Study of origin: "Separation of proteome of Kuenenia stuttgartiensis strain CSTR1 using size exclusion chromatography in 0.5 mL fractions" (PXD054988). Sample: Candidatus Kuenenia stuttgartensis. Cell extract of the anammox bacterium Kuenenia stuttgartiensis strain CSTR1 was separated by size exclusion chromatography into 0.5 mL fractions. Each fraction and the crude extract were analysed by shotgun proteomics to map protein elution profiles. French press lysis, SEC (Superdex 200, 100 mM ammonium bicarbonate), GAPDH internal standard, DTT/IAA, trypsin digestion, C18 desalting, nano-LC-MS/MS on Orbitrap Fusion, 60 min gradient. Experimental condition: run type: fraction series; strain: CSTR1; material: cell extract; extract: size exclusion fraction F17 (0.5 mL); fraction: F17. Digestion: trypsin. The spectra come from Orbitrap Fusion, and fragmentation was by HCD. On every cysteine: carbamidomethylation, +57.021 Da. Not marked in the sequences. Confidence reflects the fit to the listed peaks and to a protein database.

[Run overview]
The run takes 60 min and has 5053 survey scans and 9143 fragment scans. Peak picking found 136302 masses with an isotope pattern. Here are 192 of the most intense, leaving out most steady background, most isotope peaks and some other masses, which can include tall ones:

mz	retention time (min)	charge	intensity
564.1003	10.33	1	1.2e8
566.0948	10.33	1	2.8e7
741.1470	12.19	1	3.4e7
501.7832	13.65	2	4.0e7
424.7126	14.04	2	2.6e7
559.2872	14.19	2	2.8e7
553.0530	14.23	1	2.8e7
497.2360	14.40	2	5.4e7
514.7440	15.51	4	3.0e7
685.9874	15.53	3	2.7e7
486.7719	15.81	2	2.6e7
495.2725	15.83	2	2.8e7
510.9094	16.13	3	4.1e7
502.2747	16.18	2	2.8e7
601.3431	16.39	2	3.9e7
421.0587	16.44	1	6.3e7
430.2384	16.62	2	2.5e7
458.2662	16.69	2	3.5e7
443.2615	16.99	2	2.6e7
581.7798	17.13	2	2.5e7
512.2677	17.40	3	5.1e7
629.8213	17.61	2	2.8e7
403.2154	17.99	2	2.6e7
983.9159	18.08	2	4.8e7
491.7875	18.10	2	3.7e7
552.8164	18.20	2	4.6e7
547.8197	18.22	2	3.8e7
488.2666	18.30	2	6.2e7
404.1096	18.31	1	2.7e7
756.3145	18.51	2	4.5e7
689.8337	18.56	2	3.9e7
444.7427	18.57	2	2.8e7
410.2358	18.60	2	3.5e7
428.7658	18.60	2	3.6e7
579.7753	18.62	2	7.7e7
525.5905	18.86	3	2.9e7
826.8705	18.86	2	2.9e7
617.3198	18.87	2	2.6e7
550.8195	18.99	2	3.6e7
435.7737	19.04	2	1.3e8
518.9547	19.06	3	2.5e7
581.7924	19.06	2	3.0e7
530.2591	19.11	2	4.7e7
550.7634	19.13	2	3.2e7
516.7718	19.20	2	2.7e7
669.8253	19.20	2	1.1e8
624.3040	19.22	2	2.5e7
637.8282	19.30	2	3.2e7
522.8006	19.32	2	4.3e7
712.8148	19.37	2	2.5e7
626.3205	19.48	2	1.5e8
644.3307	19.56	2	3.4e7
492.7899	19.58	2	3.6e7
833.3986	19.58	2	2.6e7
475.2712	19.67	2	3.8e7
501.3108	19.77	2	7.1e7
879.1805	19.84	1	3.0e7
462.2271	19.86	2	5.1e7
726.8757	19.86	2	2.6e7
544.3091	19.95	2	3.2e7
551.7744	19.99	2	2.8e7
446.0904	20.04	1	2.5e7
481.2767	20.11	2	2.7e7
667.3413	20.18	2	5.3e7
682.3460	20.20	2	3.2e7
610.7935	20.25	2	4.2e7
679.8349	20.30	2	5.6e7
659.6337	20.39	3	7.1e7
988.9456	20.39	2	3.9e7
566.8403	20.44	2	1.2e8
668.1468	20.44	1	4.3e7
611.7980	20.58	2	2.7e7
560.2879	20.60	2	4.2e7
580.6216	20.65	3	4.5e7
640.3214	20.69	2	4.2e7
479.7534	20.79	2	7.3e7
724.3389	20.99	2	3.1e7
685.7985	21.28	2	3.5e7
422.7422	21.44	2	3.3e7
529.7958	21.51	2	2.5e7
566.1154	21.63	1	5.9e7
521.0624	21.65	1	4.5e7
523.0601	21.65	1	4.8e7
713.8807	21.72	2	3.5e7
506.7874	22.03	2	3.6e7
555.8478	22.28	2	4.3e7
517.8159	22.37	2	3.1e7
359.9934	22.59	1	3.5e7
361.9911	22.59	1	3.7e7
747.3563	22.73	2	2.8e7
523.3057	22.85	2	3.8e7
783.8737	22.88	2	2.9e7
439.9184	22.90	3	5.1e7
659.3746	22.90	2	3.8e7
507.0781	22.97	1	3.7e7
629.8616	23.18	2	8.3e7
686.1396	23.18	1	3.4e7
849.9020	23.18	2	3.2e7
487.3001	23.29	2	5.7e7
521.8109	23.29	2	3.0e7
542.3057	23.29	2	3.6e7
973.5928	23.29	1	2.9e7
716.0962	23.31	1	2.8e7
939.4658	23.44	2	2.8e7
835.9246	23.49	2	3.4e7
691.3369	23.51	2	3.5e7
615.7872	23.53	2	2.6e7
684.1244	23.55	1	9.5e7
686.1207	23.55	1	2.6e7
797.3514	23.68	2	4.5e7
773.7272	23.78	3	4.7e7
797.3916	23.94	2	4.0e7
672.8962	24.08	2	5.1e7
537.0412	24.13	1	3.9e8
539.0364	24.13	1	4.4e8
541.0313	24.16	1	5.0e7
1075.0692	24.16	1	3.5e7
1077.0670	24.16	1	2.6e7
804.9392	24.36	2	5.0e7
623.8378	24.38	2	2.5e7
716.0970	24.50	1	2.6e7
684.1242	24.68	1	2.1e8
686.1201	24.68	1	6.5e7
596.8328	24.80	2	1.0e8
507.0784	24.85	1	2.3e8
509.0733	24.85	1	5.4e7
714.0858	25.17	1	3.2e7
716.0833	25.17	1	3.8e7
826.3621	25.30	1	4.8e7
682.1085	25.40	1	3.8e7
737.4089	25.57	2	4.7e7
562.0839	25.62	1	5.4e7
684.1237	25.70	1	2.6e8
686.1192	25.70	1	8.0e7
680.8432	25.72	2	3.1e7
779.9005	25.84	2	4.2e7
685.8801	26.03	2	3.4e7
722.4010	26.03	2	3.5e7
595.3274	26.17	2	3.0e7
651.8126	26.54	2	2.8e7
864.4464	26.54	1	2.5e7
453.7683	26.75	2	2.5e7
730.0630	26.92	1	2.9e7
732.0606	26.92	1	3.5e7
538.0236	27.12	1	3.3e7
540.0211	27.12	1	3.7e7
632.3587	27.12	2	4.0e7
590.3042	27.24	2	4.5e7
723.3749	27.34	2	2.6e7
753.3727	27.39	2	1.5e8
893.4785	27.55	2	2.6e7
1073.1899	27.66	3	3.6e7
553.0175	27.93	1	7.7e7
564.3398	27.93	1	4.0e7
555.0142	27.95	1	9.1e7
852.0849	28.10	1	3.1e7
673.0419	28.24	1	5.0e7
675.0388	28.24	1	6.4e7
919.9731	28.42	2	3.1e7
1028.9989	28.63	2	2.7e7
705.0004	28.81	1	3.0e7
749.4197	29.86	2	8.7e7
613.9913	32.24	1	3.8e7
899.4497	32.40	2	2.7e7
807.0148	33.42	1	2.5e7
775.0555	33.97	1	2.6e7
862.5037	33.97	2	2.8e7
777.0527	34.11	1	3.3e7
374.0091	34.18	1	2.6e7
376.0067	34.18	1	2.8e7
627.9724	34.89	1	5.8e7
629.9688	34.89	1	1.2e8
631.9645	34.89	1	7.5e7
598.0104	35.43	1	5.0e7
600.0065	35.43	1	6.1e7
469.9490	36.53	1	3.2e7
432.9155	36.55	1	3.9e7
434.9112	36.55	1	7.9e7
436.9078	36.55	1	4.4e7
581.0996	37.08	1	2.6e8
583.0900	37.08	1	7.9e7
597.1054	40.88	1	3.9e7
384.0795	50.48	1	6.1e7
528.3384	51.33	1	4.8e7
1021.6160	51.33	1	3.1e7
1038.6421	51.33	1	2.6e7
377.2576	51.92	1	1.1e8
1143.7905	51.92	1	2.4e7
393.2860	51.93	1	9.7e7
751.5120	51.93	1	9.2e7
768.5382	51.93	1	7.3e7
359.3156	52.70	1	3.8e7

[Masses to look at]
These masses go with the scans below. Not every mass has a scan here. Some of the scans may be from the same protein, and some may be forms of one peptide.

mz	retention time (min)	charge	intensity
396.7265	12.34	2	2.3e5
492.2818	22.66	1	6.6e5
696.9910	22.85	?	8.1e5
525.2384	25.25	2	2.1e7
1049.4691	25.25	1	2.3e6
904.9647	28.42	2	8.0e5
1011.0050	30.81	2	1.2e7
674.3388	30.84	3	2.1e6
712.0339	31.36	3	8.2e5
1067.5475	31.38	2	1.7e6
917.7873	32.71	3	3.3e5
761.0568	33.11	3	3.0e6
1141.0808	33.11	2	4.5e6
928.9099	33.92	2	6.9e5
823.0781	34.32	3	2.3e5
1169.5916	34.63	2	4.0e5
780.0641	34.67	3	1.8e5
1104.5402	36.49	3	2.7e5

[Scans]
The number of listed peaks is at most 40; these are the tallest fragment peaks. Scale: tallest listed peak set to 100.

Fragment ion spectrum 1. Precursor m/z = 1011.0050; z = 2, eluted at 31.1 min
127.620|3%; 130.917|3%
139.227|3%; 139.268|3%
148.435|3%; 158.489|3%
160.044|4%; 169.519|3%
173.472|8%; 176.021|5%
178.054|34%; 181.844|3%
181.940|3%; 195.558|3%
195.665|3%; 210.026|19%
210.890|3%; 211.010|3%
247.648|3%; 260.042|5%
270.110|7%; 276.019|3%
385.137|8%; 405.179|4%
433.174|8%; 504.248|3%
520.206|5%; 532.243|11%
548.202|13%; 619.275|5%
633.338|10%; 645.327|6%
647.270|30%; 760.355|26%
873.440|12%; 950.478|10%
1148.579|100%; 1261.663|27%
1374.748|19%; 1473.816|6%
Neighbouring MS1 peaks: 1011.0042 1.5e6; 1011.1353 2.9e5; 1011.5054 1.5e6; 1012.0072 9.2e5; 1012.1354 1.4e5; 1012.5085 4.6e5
Assignments: [(1148.579, "y10"), (647.270, "b6"), (1261.663, "y11"), (760.355, "b7"), (1374.748, "y12"), (548.202, "b5"), (873.440, "b8"), (532.243, "PGDYV internal"), (633.338, "y5"), (950.478, "y8"), (433.174, "PGDY internal"), (385.137, "b4"), (270.110, "b3"), (645.327, "PGDYVI internal"), (1473.816, "y13"), (520.206, "a5"), (619.275, "a6")]
Candidates, best first:
  DPGDYVIIPTPGYPPYTR 90%
From: LL-diaminopimelate aminotransferase (dapC, Q1Q3U7, Kuenenia stuttgartiensis)

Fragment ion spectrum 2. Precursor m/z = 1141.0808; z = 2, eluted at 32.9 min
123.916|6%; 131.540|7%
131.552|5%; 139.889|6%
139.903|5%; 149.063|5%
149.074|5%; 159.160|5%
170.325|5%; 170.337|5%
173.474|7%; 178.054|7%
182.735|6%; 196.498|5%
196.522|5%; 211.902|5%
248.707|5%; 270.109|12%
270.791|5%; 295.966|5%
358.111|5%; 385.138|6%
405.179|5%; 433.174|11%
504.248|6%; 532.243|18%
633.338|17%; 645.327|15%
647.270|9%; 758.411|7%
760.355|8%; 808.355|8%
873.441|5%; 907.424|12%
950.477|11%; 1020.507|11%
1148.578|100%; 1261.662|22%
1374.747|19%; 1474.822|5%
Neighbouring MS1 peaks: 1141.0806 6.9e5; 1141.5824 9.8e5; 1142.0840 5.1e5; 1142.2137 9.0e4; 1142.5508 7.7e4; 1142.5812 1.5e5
Against scan 1, this peptide measures about 260.15 Da heavier. The peaks in common include that scan's y5, y8, y10, y11 and y12. Moved by the same mass: that scan's b5 to 808.355 (b7 here), b6 to 907.424 (b8 here), b7 to 1020.507 (b9 here).
Assignments: [(1148.578, "y10"), (1261.662, "y11"), (1374.747, "y12"), (532.243, "PGDYV internal"), (633.338, "y5"), (645.327, "PGDYVI internal"), (907.424, "b8"), (270.109, "DPG internal"), (950.477, "y8"), (1020.507, "b9"), (433.174, "PGDY internal"), (808.355, "b7"), (385.138, "DPGD internal")]
Candidates, best first:
  FIDPGDYVIIPTPGYPPYTR 90%
From: LL-diaminopimelate aminotransferase (dapC, Q1Q3U7, Kuenenia stuttgartiensis)

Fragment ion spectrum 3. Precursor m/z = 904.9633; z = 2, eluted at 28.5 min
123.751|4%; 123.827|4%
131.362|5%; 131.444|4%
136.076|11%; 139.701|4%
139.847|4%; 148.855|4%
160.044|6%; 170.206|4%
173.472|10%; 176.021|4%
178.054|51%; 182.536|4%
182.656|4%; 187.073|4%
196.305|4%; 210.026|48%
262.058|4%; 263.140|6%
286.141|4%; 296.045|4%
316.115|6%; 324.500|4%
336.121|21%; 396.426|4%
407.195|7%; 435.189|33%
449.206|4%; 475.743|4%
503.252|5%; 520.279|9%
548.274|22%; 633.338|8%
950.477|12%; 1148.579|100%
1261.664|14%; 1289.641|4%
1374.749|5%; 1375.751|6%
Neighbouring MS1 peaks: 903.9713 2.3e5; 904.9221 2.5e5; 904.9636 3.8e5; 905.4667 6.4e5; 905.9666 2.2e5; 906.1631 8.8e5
Compared with scan 1, the neutral mass is about 212.08 Da lighter. Shared peaks include that scan's y5, y8, y10, y11 and y12. Moved by the same mass: scan 1's b5 to 336.121 (b3 here), b6 to 435.189 (b4 here), b7 to 548.274 (b5 here).
Assignments: [(1148.579, "y10"), (435.189, "b4"), (548.274, "b5"), (336.121, "b3"), (1261.664, "y11"), (950.477, "y8"), (136.076, "Y immonium"), (520.279, "a5"), (633.338, "y5"), (407.195, "a4"), (1375.751, "y12 iso1"), (263.140, "YV internal"), (1374.749, "y12"), (475.743, "y8++")]
Candidates, best first:
  GDYVIIPTPGYPPYTR 90%
From: LL-diaminopimelate aminotransferase (dapC, Q1Q3U7, Kuenenia stuttgartiensis)

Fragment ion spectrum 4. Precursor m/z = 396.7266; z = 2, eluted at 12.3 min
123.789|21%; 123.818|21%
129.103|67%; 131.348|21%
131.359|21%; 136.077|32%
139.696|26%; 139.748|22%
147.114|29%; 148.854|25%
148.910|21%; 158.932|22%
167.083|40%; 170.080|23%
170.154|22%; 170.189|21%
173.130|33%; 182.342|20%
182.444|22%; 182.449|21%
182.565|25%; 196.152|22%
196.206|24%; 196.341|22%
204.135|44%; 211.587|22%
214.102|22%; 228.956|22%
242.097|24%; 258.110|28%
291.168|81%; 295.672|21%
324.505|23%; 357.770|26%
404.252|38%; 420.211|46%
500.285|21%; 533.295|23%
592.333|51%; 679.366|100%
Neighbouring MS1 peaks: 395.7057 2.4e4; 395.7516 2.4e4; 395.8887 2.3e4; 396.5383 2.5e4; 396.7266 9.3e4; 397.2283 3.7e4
Assignments: [(679.366, "y7"), (291.168, "y3"), (129.103, "y1-H2O"), (592.333, "y6"), (404.252, "y4"), (173.130, "a2"), (147.114, "y1")]
Candidates, best first:
  ISSTIGSK 99%
From: LL-diaminopimelate aminotransferase (dapC, Q1Q3U7, Kuenenia stuttgartiensis)

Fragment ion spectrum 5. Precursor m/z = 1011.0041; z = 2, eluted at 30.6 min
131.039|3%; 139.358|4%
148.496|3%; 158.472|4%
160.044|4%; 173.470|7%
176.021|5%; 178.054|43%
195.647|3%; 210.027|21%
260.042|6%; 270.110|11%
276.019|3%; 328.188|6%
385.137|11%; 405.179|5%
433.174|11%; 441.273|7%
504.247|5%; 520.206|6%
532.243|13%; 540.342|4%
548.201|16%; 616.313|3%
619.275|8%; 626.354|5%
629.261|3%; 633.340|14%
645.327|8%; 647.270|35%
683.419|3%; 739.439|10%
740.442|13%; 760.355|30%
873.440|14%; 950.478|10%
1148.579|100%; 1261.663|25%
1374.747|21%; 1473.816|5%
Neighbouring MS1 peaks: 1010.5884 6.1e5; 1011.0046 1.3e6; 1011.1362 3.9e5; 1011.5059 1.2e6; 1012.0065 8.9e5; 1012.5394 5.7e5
Same precursor as scan 1. Recurring here: that scan's b7, b8, y5, y8, y10, y11, y12 and y13.
Assignments: [(1148.579, "y10"), (647.270, "b6"), (760.355, "b7"), (1261.663, "y11"), (1374.747, "y12"), (548.201, "b5"), (633.340, "y5"), (873.440, "b8"), (532.243, "PGDYV internal"), (433.174, "PGDY internal"), (385.137, "b4"), (270.110, "b3"), (950.478, "y8"), (645.327, "PGDYVI internal"), (619.275, "a6"), (520.206, "a5"), (1473.816, "y13"), (616.313, "y5-NH3"), (629.261, "b6-H2O")]
Candidates, best first:
  DPGDYVIIPTPGYPPYTR 90%
From: LL-diaminopimelate aminotransferase (dapC, Q1Q3U7, Kuenenia stuttgartiensis)

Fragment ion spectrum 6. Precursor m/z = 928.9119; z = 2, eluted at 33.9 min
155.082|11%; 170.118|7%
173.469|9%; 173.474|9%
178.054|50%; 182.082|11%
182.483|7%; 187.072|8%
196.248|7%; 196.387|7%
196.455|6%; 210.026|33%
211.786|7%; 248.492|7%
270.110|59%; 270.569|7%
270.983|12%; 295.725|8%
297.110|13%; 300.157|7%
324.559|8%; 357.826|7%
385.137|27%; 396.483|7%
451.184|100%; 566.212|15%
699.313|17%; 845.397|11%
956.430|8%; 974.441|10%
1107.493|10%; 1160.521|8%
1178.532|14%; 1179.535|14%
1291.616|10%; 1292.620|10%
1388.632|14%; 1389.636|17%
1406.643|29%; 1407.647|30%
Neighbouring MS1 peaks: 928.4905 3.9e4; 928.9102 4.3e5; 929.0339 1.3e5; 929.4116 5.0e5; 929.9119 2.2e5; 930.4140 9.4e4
Assignments: [(451.184, "y4"), (270.110, "DPG internal"), (1407.647, "b12 iso1"), (1406.643, "b12"), (385.137, "DPGD internal"), (1389.636, "b12-H2O iso1"), (566.212, "y5"), (1179.535, "b10 iso1"), (1388.632, "b12-H2O"), (1178.532, "b10"), (297.110, "y2"), (845.397, "b7"), (182.082, "y1"), (155.082, "PG internal"), (1292.620, "b11 iso1"), (974.441, "b8"), (1291.616, "b11"), (187.072, "b2"), (1160.521, "b10-H2O"), (956.430, "b8-H2O"), (300.157, "b3")]
Candidates, best first:
  EGIFNFHEGFIDPGDY 99%
From: LL-diaminopimelate aminotransferase (dapC, Q1Q3U7, Kuenenia stuttgartiensis)

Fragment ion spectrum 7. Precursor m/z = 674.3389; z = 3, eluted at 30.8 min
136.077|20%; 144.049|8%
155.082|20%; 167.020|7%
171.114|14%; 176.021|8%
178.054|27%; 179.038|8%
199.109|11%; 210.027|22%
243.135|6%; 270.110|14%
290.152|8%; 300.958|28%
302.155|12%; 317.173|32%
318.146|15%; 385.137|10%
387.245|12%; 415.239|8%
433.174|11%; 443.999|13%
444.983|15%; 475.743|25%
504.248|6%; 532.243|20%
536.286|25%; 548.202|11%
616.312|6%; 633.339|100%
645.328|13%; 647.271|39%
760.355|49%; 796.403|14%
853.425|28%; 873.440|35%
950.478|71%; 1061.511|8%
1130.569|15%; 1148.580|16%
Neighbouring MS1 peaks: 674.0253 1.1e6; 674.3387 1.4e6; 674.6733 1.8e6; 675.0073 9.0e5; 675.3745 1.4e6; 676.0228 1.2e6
Same neutral mass as scan 1, at another charge and at about the same time. Shared peaks include scan 1's b4, b5, b6, b7, b8, y5, y8 and y10.
Assignments: [(633.339, "y5"), (950.478, "y8"), (760.355, "b7"), (647.271, "b6"), (873.440, "b8"), (317.173, "y5++"), (853.425, "y7"), (536.286, "y4"), (475.743, "y8++"), (136.077, "Y immonium"), (532.243, "PGDYV internal"), (155.082, "PG internal"), (1148.580, "y10"), (318.146, "PGY internal"), (1130.569, "y10-H2O"), (270.110, "b3"), (171.114, "PT-CO internal"), (796.403, "y6"), (645.328, "PGDYVI internal"), (548.202, "b5"), (433.174, "PGDY internal"), (199.109, "PT internal"), (385.137, "b4"), (616.312, "y5-NH3")]
Candidates, best first:
  DPGDYVIIPTPGYPPYTR 99%
From: LL-diaminopimelate aminotransferase (dapC, Q1Q3U7, Kuenenia stuttgartiensis)

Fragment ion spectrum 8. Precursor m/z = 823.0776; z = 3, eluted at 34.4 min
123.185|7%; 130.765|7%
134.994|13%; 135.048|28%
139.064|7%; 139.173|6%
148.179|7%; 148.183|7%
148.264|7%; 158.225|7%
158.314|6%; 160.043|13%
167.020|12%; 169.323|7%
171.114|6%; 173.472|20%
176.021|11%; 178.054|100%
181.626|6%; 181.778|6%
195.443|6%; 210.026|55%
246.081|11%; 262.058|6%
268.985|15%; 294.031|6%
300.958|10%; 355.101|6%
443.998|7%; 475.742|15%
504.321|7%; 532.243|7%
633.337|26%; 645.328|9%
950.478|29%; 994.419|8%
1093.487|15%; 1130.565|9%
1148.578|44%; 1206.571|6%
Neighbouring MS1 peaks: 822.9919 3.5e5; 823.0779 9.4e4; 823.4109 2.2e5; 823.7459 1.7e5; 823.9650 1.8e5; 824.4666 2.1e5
Against scan 2, this peptide measures about 186.06 Da heavier. Recurring here: scan 2's y5, y8 and y10. Shifted by that mass: scan 2's b7 to 994.419 (b9 here), b8 to 1093.487 (b10 here), b9 to 1206.571 (b11 here).
Assignments: [(1148.578, "y10"), (950.478, "y8"), (633.337, "y5"), (1093.487, "b10"), (475.742, "y8++"), (1130.565, "y10-H2O"), (645.328, "PGDYVI internal"), (994.419, "b9"), (532.243, "PGDYV internal"), (1206.571, "b11")]
Candidates, best first:
  EGFIDPGDYVIIPTPGYPPYTR 90%
From: LL-diaminopimelate aminotransferase (dapC, Q1Q3U7, Kuenenia stuttgartiensis)

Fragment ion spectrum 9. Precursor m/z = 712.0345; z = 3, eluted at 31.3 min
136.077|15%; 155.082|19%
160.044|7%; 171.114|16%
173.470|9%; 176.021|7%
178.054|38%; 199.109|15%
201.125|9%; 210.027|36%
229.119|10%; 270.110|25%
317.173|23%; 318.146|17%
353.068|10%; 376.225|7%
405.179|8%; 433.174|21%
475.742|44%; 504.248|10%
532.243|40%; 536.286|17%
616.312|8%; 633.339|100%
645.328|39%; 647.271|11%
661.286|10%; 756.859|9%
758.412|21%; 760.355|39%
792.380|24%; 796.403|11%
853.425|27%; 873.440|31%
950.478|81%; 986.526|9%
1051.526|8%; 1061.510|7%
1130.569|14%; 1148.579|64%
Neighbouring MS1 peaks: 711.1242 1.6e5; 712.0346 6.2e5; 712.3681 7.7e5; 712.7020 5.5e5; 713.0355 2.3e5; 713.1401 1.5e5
Against scan 1, this peptide measures about 113.09 Da heavier. The peaks in common include scan 1's y5, y8 and y10. Shifted by that mass: that scan's b5 to 661.286 (b6 here), b6 to 760.355 (b7 here), b7 to 873.440 (b8 here), b8 to 986.526 (b9 here).
Assignments: [(633.339, "y5"), (950.478, "y8"), (1148.579, "y10"), (475.742, "y8++"), (532.243, "PGDYV internal"), (645.328, "PGDYVI internal"), (760.355, "b7"), (873.440, "b8"), (853.425, "y7"), (270.110, "DPG internal"), (317.173, "y5++"), (433.174, "PGDY internal"), (155.082, "PG internal"), (536.286, "y4"), (318.146, "PGY internal"), (171.114, "PT-CO internal"), (199.109, "PT internal"), (136.077, "Y immonium"), (1130.569, "y10-H2O"), (796.403, "y6"), (661.286, "b6"), (229.119, "b2"), (201.125, "a2"), (986.526, "b9"), (1051.526, "y9"), (616.312, "y5-NH3"), (376.225, "YVI internal")]
Candidates, best first:
  IDPGDYVIIPTPGYPPYTR 99%
From: LL-diaminopimelate aminotransferase (dapC, Q1Q3U7, Kuenenia stuttgartiensis)

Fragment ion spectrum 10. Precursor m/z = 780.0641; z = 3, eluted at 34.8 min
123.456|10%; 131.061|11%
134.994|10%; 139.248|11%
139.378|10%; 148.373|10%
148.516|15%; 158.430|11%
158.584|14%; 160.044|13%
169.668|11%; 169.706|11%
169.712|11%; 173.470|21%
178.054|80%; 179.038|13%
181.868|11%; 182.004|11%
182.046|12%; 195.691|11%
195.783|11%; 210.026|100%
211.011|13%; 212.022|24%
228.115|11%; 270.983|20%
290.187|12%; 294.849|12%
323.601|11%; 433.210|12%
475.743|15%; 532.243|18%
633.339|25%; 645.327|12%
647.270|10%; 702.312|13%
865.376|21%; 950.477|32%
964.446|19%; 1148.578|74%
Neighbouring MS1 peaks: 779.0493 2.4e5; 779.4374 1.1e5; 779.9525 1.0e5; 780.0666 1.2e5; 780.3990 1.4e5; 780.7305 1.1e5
Compared with scan 2, this peptide measures about 57.02 Da heavier. Shared peaks include that scan's y5, y8 and y10. Moved by the same mass: scan 2's b7 to 865.376 (b8 here), b8 to 964.446 (b9 here).
Assignments: [(1148.578, "y10"), (950.477, "y8"), (633.339, "y5"), (865.376, "b8"), (964.446, "b9"), (532.243, "PGDYV internal"), (475.743, "y8++"), (702.312, "b7"), (290.187, "a3"), (433.210, "b4"), (645.327, "PGDYVI internal")]
Candidates, best first:
  GFIDPGDYVIIPTPGYPPYTR 90%
From: LL-diaminopimelate aminotransferase (dapC, Q1Q3U7, Kuenenia stuttgartiensis)

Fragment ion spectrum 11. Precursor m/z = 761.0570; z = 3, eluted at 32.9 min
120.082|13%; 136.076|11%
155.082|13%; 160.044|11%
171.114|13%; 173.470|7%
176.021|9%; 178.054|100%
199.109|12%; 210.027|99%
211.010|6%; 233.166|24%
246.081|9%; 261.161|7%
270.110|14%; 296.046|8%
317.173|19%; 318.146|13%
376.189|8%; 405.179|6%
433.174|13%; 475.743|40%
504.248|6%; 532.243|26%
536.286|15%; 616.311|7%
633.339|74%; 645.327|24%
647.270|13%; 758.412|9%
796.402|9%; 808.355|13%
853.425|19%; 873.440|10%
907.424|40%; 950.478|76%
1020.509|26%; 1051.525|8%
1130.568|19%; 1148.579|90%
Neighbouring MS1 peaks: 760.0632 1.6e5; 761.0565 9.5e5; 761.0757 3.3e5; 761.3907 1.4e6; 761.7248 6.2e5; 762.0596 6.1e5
The same neutral mass as scan 2, at another charge and at about the same time. Shared peaks include scan 2's b7, b8, b9, y5, y8 and y10.
Assignments: [(1148.579, "y10"), (950.478, "y8"), (633.339, "y5"), (475.743, "y8++"), (907.424, "b8"), (532.243, "PGDYV internal"), (1020.509, "b9"), (233.166, "a2"), (645.327, "PGDYVI internal"), (1130.568, "y10-H2O"), (317.173, "y5++"), (853.425, "y7"), (536.286, "y4"), (270.110, "DPG internal"), (155.082, "PG internal"), (808.355, "b7"), (171.114, "PT-CO internal"), (318.146, "PGY internal"), (433.174, "PGDY internal"), (120.082, "F immonium"), (199.109, "PT internal"), (136.076, "Y immonium"), (796.402, "y6"), (376.189, "b3"), (1051.525, "y9"), (261.161, "b2"), (616.311, "y5-NH3")]
Candidates, best first:
  FIDPGDYVIIPTPGYPPYTR 99%
From: LL-diaminopimelate aminotransferase (dapC, Q1Q3U7, Kuenenia stuttgartiensis)

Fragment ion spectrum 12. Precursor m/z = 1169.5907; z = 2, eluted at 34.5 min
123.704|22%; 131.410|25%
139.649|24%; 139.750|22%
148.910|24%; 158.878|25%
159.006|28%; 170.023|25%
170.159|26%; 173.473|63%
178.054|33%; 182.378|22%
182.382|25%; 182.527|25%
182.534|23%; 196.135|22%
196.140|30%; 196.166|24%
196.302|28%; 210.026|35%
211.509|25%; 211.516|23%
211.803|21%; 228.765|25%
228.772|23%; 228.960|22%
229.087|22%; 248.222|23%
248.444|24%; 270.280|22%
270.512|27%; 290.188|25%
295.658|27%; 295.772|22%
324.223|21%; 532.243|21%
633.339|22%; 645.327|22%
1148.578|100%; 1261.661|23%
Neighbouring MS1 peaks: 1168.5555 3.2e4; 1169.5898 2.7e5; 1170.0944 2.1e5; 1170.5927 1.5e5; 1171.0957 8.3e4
Compared with scan 2, this peptide measures about 57.02 Da heavier. Recurring here: that scan's y5, y10 and y11.
Assignments: [(1148.578, "y10"), (290.188, "a3"), (1261.661, "y11"), (633.339, "y5")]
Candidates, best first:
  GFIDPGDYVIIPTPGYPPYTR 60%
From: LL-diaminopimelate aminotransferase (dapC, Q1Q3U7, Kuenenia stuttgartiensis), if the peptide is right

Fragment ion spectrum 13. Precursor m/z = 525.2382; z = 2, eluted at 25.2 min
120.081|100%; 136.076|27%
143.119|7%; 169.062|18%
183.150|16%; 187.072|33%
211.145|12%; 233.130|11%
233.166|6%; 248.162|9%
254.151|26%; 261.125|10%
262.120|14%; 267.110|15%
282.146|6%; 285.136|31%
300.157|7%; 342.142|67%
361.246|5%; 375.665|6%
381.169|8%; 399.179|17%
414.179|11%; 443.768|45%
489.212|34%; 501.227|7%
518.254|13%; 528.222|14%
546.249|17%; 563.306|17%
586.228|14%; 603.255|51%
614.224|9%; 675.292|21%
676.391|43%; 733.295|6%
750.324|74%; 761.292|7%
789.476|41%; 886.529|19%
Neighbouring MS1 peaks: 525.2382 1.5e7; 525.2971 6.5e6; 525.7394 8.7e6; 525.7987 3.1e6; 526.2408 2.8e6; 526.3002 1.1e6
Assignments: [(120.081, "F immonium"), (750.324, "y6"), (342.142, "y3"), (603.255, "y5"), (489.212, "y4"), (187.072, "b2"), (285.136, "FH internal"), (169.062, "b2-H2O"), (399.179, "NFH internal"), (546.249, "FNFH internal"), (267.110, "HE internal"), (528.222, "NFHE internal"), (262.120, "FN internal"), (586.228, "y5-NH3"), (414.179, "FHE internal"), (300.157, "b3"), (733.295, "y6-NH3"), (282.146, "b3-H2O"), (375.665, "y6++")]
Candidates, best first:
  EGIFNFHEG 99%
From: LL-diaminopimelate aminotransferase (dapC, Q1Q3U7, Kuenenia stuttgartiensis)

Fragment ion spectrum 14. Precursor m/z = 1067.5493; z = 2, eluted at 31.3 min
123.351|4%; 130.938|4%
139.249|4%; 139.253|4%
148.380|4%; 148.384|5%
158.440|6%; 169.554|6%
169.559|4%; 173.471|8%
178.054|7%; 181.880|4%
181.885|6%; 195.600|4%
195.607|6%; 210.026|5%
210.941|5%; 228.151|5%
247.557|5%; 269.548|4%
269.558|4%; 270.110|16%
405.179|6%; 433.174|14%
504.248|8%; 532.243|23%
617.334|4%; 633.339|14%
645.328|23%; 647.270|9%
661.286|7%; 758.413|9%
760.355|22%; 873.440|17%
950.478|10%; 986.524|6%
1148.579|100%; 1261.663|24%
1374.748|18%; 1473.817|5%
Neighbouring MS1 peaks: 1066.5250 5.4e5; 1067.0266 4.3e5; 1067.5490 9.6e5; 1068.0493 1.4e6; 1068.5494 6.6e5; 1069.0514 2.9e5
The same neutral mass as scan 9, in a different charge state and at about the same time. Recurring here: scan 9's b6, b7, b8, b9, y5, y8 and y10.
Assignments: [(1148.579, "y10"), (1261.663, "y11"), (645.328, "PGDYVI internal"), (532.243, "PGDYV internal"), (760.355, "b7"), (1374.748, "y12"), (873.440, "b8"), (270.110, "DPG internal"), (633.339, "y5"), (433.174, "PGDY internal"), (950.478, "y8"), (661.286, "b6"), (986.524, "b9"), (1473.817, "y13")]
Candidates, best first:
  IDPGDYVIIPTPGYPPYTR 90%
From: LL-diaminopimelate aminotransferase (dapC, Q1Q3U7, Kuenenia stuttgartiensis)

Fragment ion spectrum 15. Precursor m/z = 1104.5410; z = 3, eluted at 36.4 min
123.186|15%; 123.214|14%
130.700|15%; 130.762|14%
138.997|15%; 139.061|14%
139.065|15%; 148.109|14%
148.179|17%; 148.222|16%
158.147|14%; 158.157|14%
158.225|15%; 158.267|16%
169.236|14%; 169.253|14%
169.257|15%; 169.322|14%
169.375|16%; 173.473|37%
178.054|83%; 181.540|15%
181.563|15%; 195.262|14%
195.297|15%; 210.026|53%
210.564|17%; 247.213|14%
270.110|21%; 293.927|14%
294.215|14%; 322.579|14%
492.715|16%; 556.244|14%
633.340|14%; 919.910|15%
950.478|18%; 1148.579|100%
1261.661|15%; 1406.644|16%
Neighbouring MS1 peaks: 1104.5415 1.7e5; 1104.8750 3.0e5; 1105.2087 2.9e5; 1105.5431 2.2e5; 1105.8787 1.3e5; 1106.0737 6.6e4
Against scan 8, this peptide measures about 844.39 Da heavier. Shared peaks include that scan's y5, y8 and y10.
Assignments: [(1148.579, "y10"), (270.110, "DPG internal"), (950.478, "y8"), (1406.644, "b12"), (919.910, "b16++"), (1261.661, "y11"), (633.340, "y5")]
Candidates, best first:
  EGIFNFHEGFIDPGDYVIIPTPGYPPYTR 60%
From: LL-diaminopimelate aminotransferase (dapC, Q1Q3U7, Kuenenia stuttgartiensis), if the peptide is right

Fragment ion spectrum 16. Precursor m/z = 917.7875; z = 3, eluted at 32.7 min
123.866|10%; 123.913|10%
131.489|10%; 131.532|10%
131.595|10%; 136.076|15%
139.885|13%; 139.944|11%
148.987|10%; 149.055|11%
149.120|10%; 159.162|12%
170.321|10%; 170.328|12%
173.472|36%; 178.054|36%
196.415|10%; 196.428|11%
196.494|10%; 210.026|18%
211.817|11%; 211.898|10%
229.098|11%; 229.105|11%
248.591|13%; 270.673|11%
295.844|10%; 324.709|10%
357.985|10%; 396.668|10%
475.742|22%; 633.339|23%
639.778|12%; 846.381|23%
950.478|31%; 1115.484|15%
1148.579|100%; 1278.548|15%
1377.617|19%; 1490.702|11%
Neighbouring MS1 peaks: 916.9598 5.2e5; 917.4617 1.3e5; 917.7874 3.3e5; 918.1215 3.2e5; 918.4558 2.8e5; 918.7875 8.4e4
Against scan 8, the neutral mass is about 284.13 Da heavier. The peaks in common include that scan's y5, y8, y8++ and y10. Shifted by that mass: that scan's b9 to 1278.548 (b11 here), b10 to 1377.617 (b12 here), b11 to 1490.702 (b13 here).
Assignments: [(1148.579, "y10"), (950.478, "y8"), (633.339, "y5"), (846.381, "b7"), (475.742, "y8++"), (1377.617, "b12"), (1278.548, "b11"), (136.076, "Y immonium"), (1115.484, "b10"), (639.778, "b11++"), (1490.702, "b13")]
Candidates, best first:
  FHEGFIDPGDYVIIPTPGYPPYTR 90%
From: LL-diaminopimelate aminotransferase (dapC, Q1Q3U7, Kuenenia stuttgartiensis)

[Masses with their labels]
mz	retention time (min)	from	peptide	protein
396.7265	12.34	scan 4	ISSTIGSK	dapC
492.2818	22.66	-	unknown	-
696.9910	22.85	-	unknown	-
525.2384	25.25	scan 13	EGIFNFHEG	dapC
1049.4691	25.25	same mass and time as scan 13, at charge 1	EGIFNFHEG	dapC
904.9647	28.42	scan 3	GDYVIIPTPGYPPYTR	dapC
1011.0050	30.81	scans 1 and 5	DPGDYVIIPTPGYPPYTR	dapC
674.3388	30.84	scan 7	DPGDYVIIPTPGYPPYTR	dapC
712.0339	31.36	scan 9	IDPGDYVIIPTPGYPPYTR	dapC
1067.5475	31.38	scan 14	IDPGDYVIIPTPGYPPYTR	dapC
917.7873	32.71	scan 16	FHEGFIDPGDYVIIPTPGYPPYTR	dapC
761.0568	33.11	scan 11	FIDPGDYVIIPTPGYPPYTR	dapC
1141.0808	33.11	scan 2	FIDPGDYVIIPTPGYPPYTR	dapC
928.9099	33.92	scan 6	EGIFNFHEGFIDPGDY	dapC
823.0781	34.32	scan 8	EGFIDPGDYVIIPTPGYPPYTR	dapC
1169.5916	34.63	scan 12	GFIDPGDYVIIPTPGYPPYTR (uncertain)	dapC, if the peptide is right
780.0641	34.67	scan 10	GFIDPGDYVIIPTPGYPPYTR	dapC
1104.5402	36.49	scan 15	EGIFNFHEGFIDPGDYVIIPTPGYPPYTR (uncertain)	dapC, if the peptide is right

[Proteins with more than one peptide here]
- Scans 1, 2, 3, 4, 5, 6, 7, 8, 9, 10, 11, 13, 14 and 16: 10 peptides of LL-diaminopimelate aminotransferase (dapC, Q1Q3U7, Kuenenia stuttgartiensis). These scans cover residues 97-133 of its 395 residues. Scans 12 and 15 may belong here too.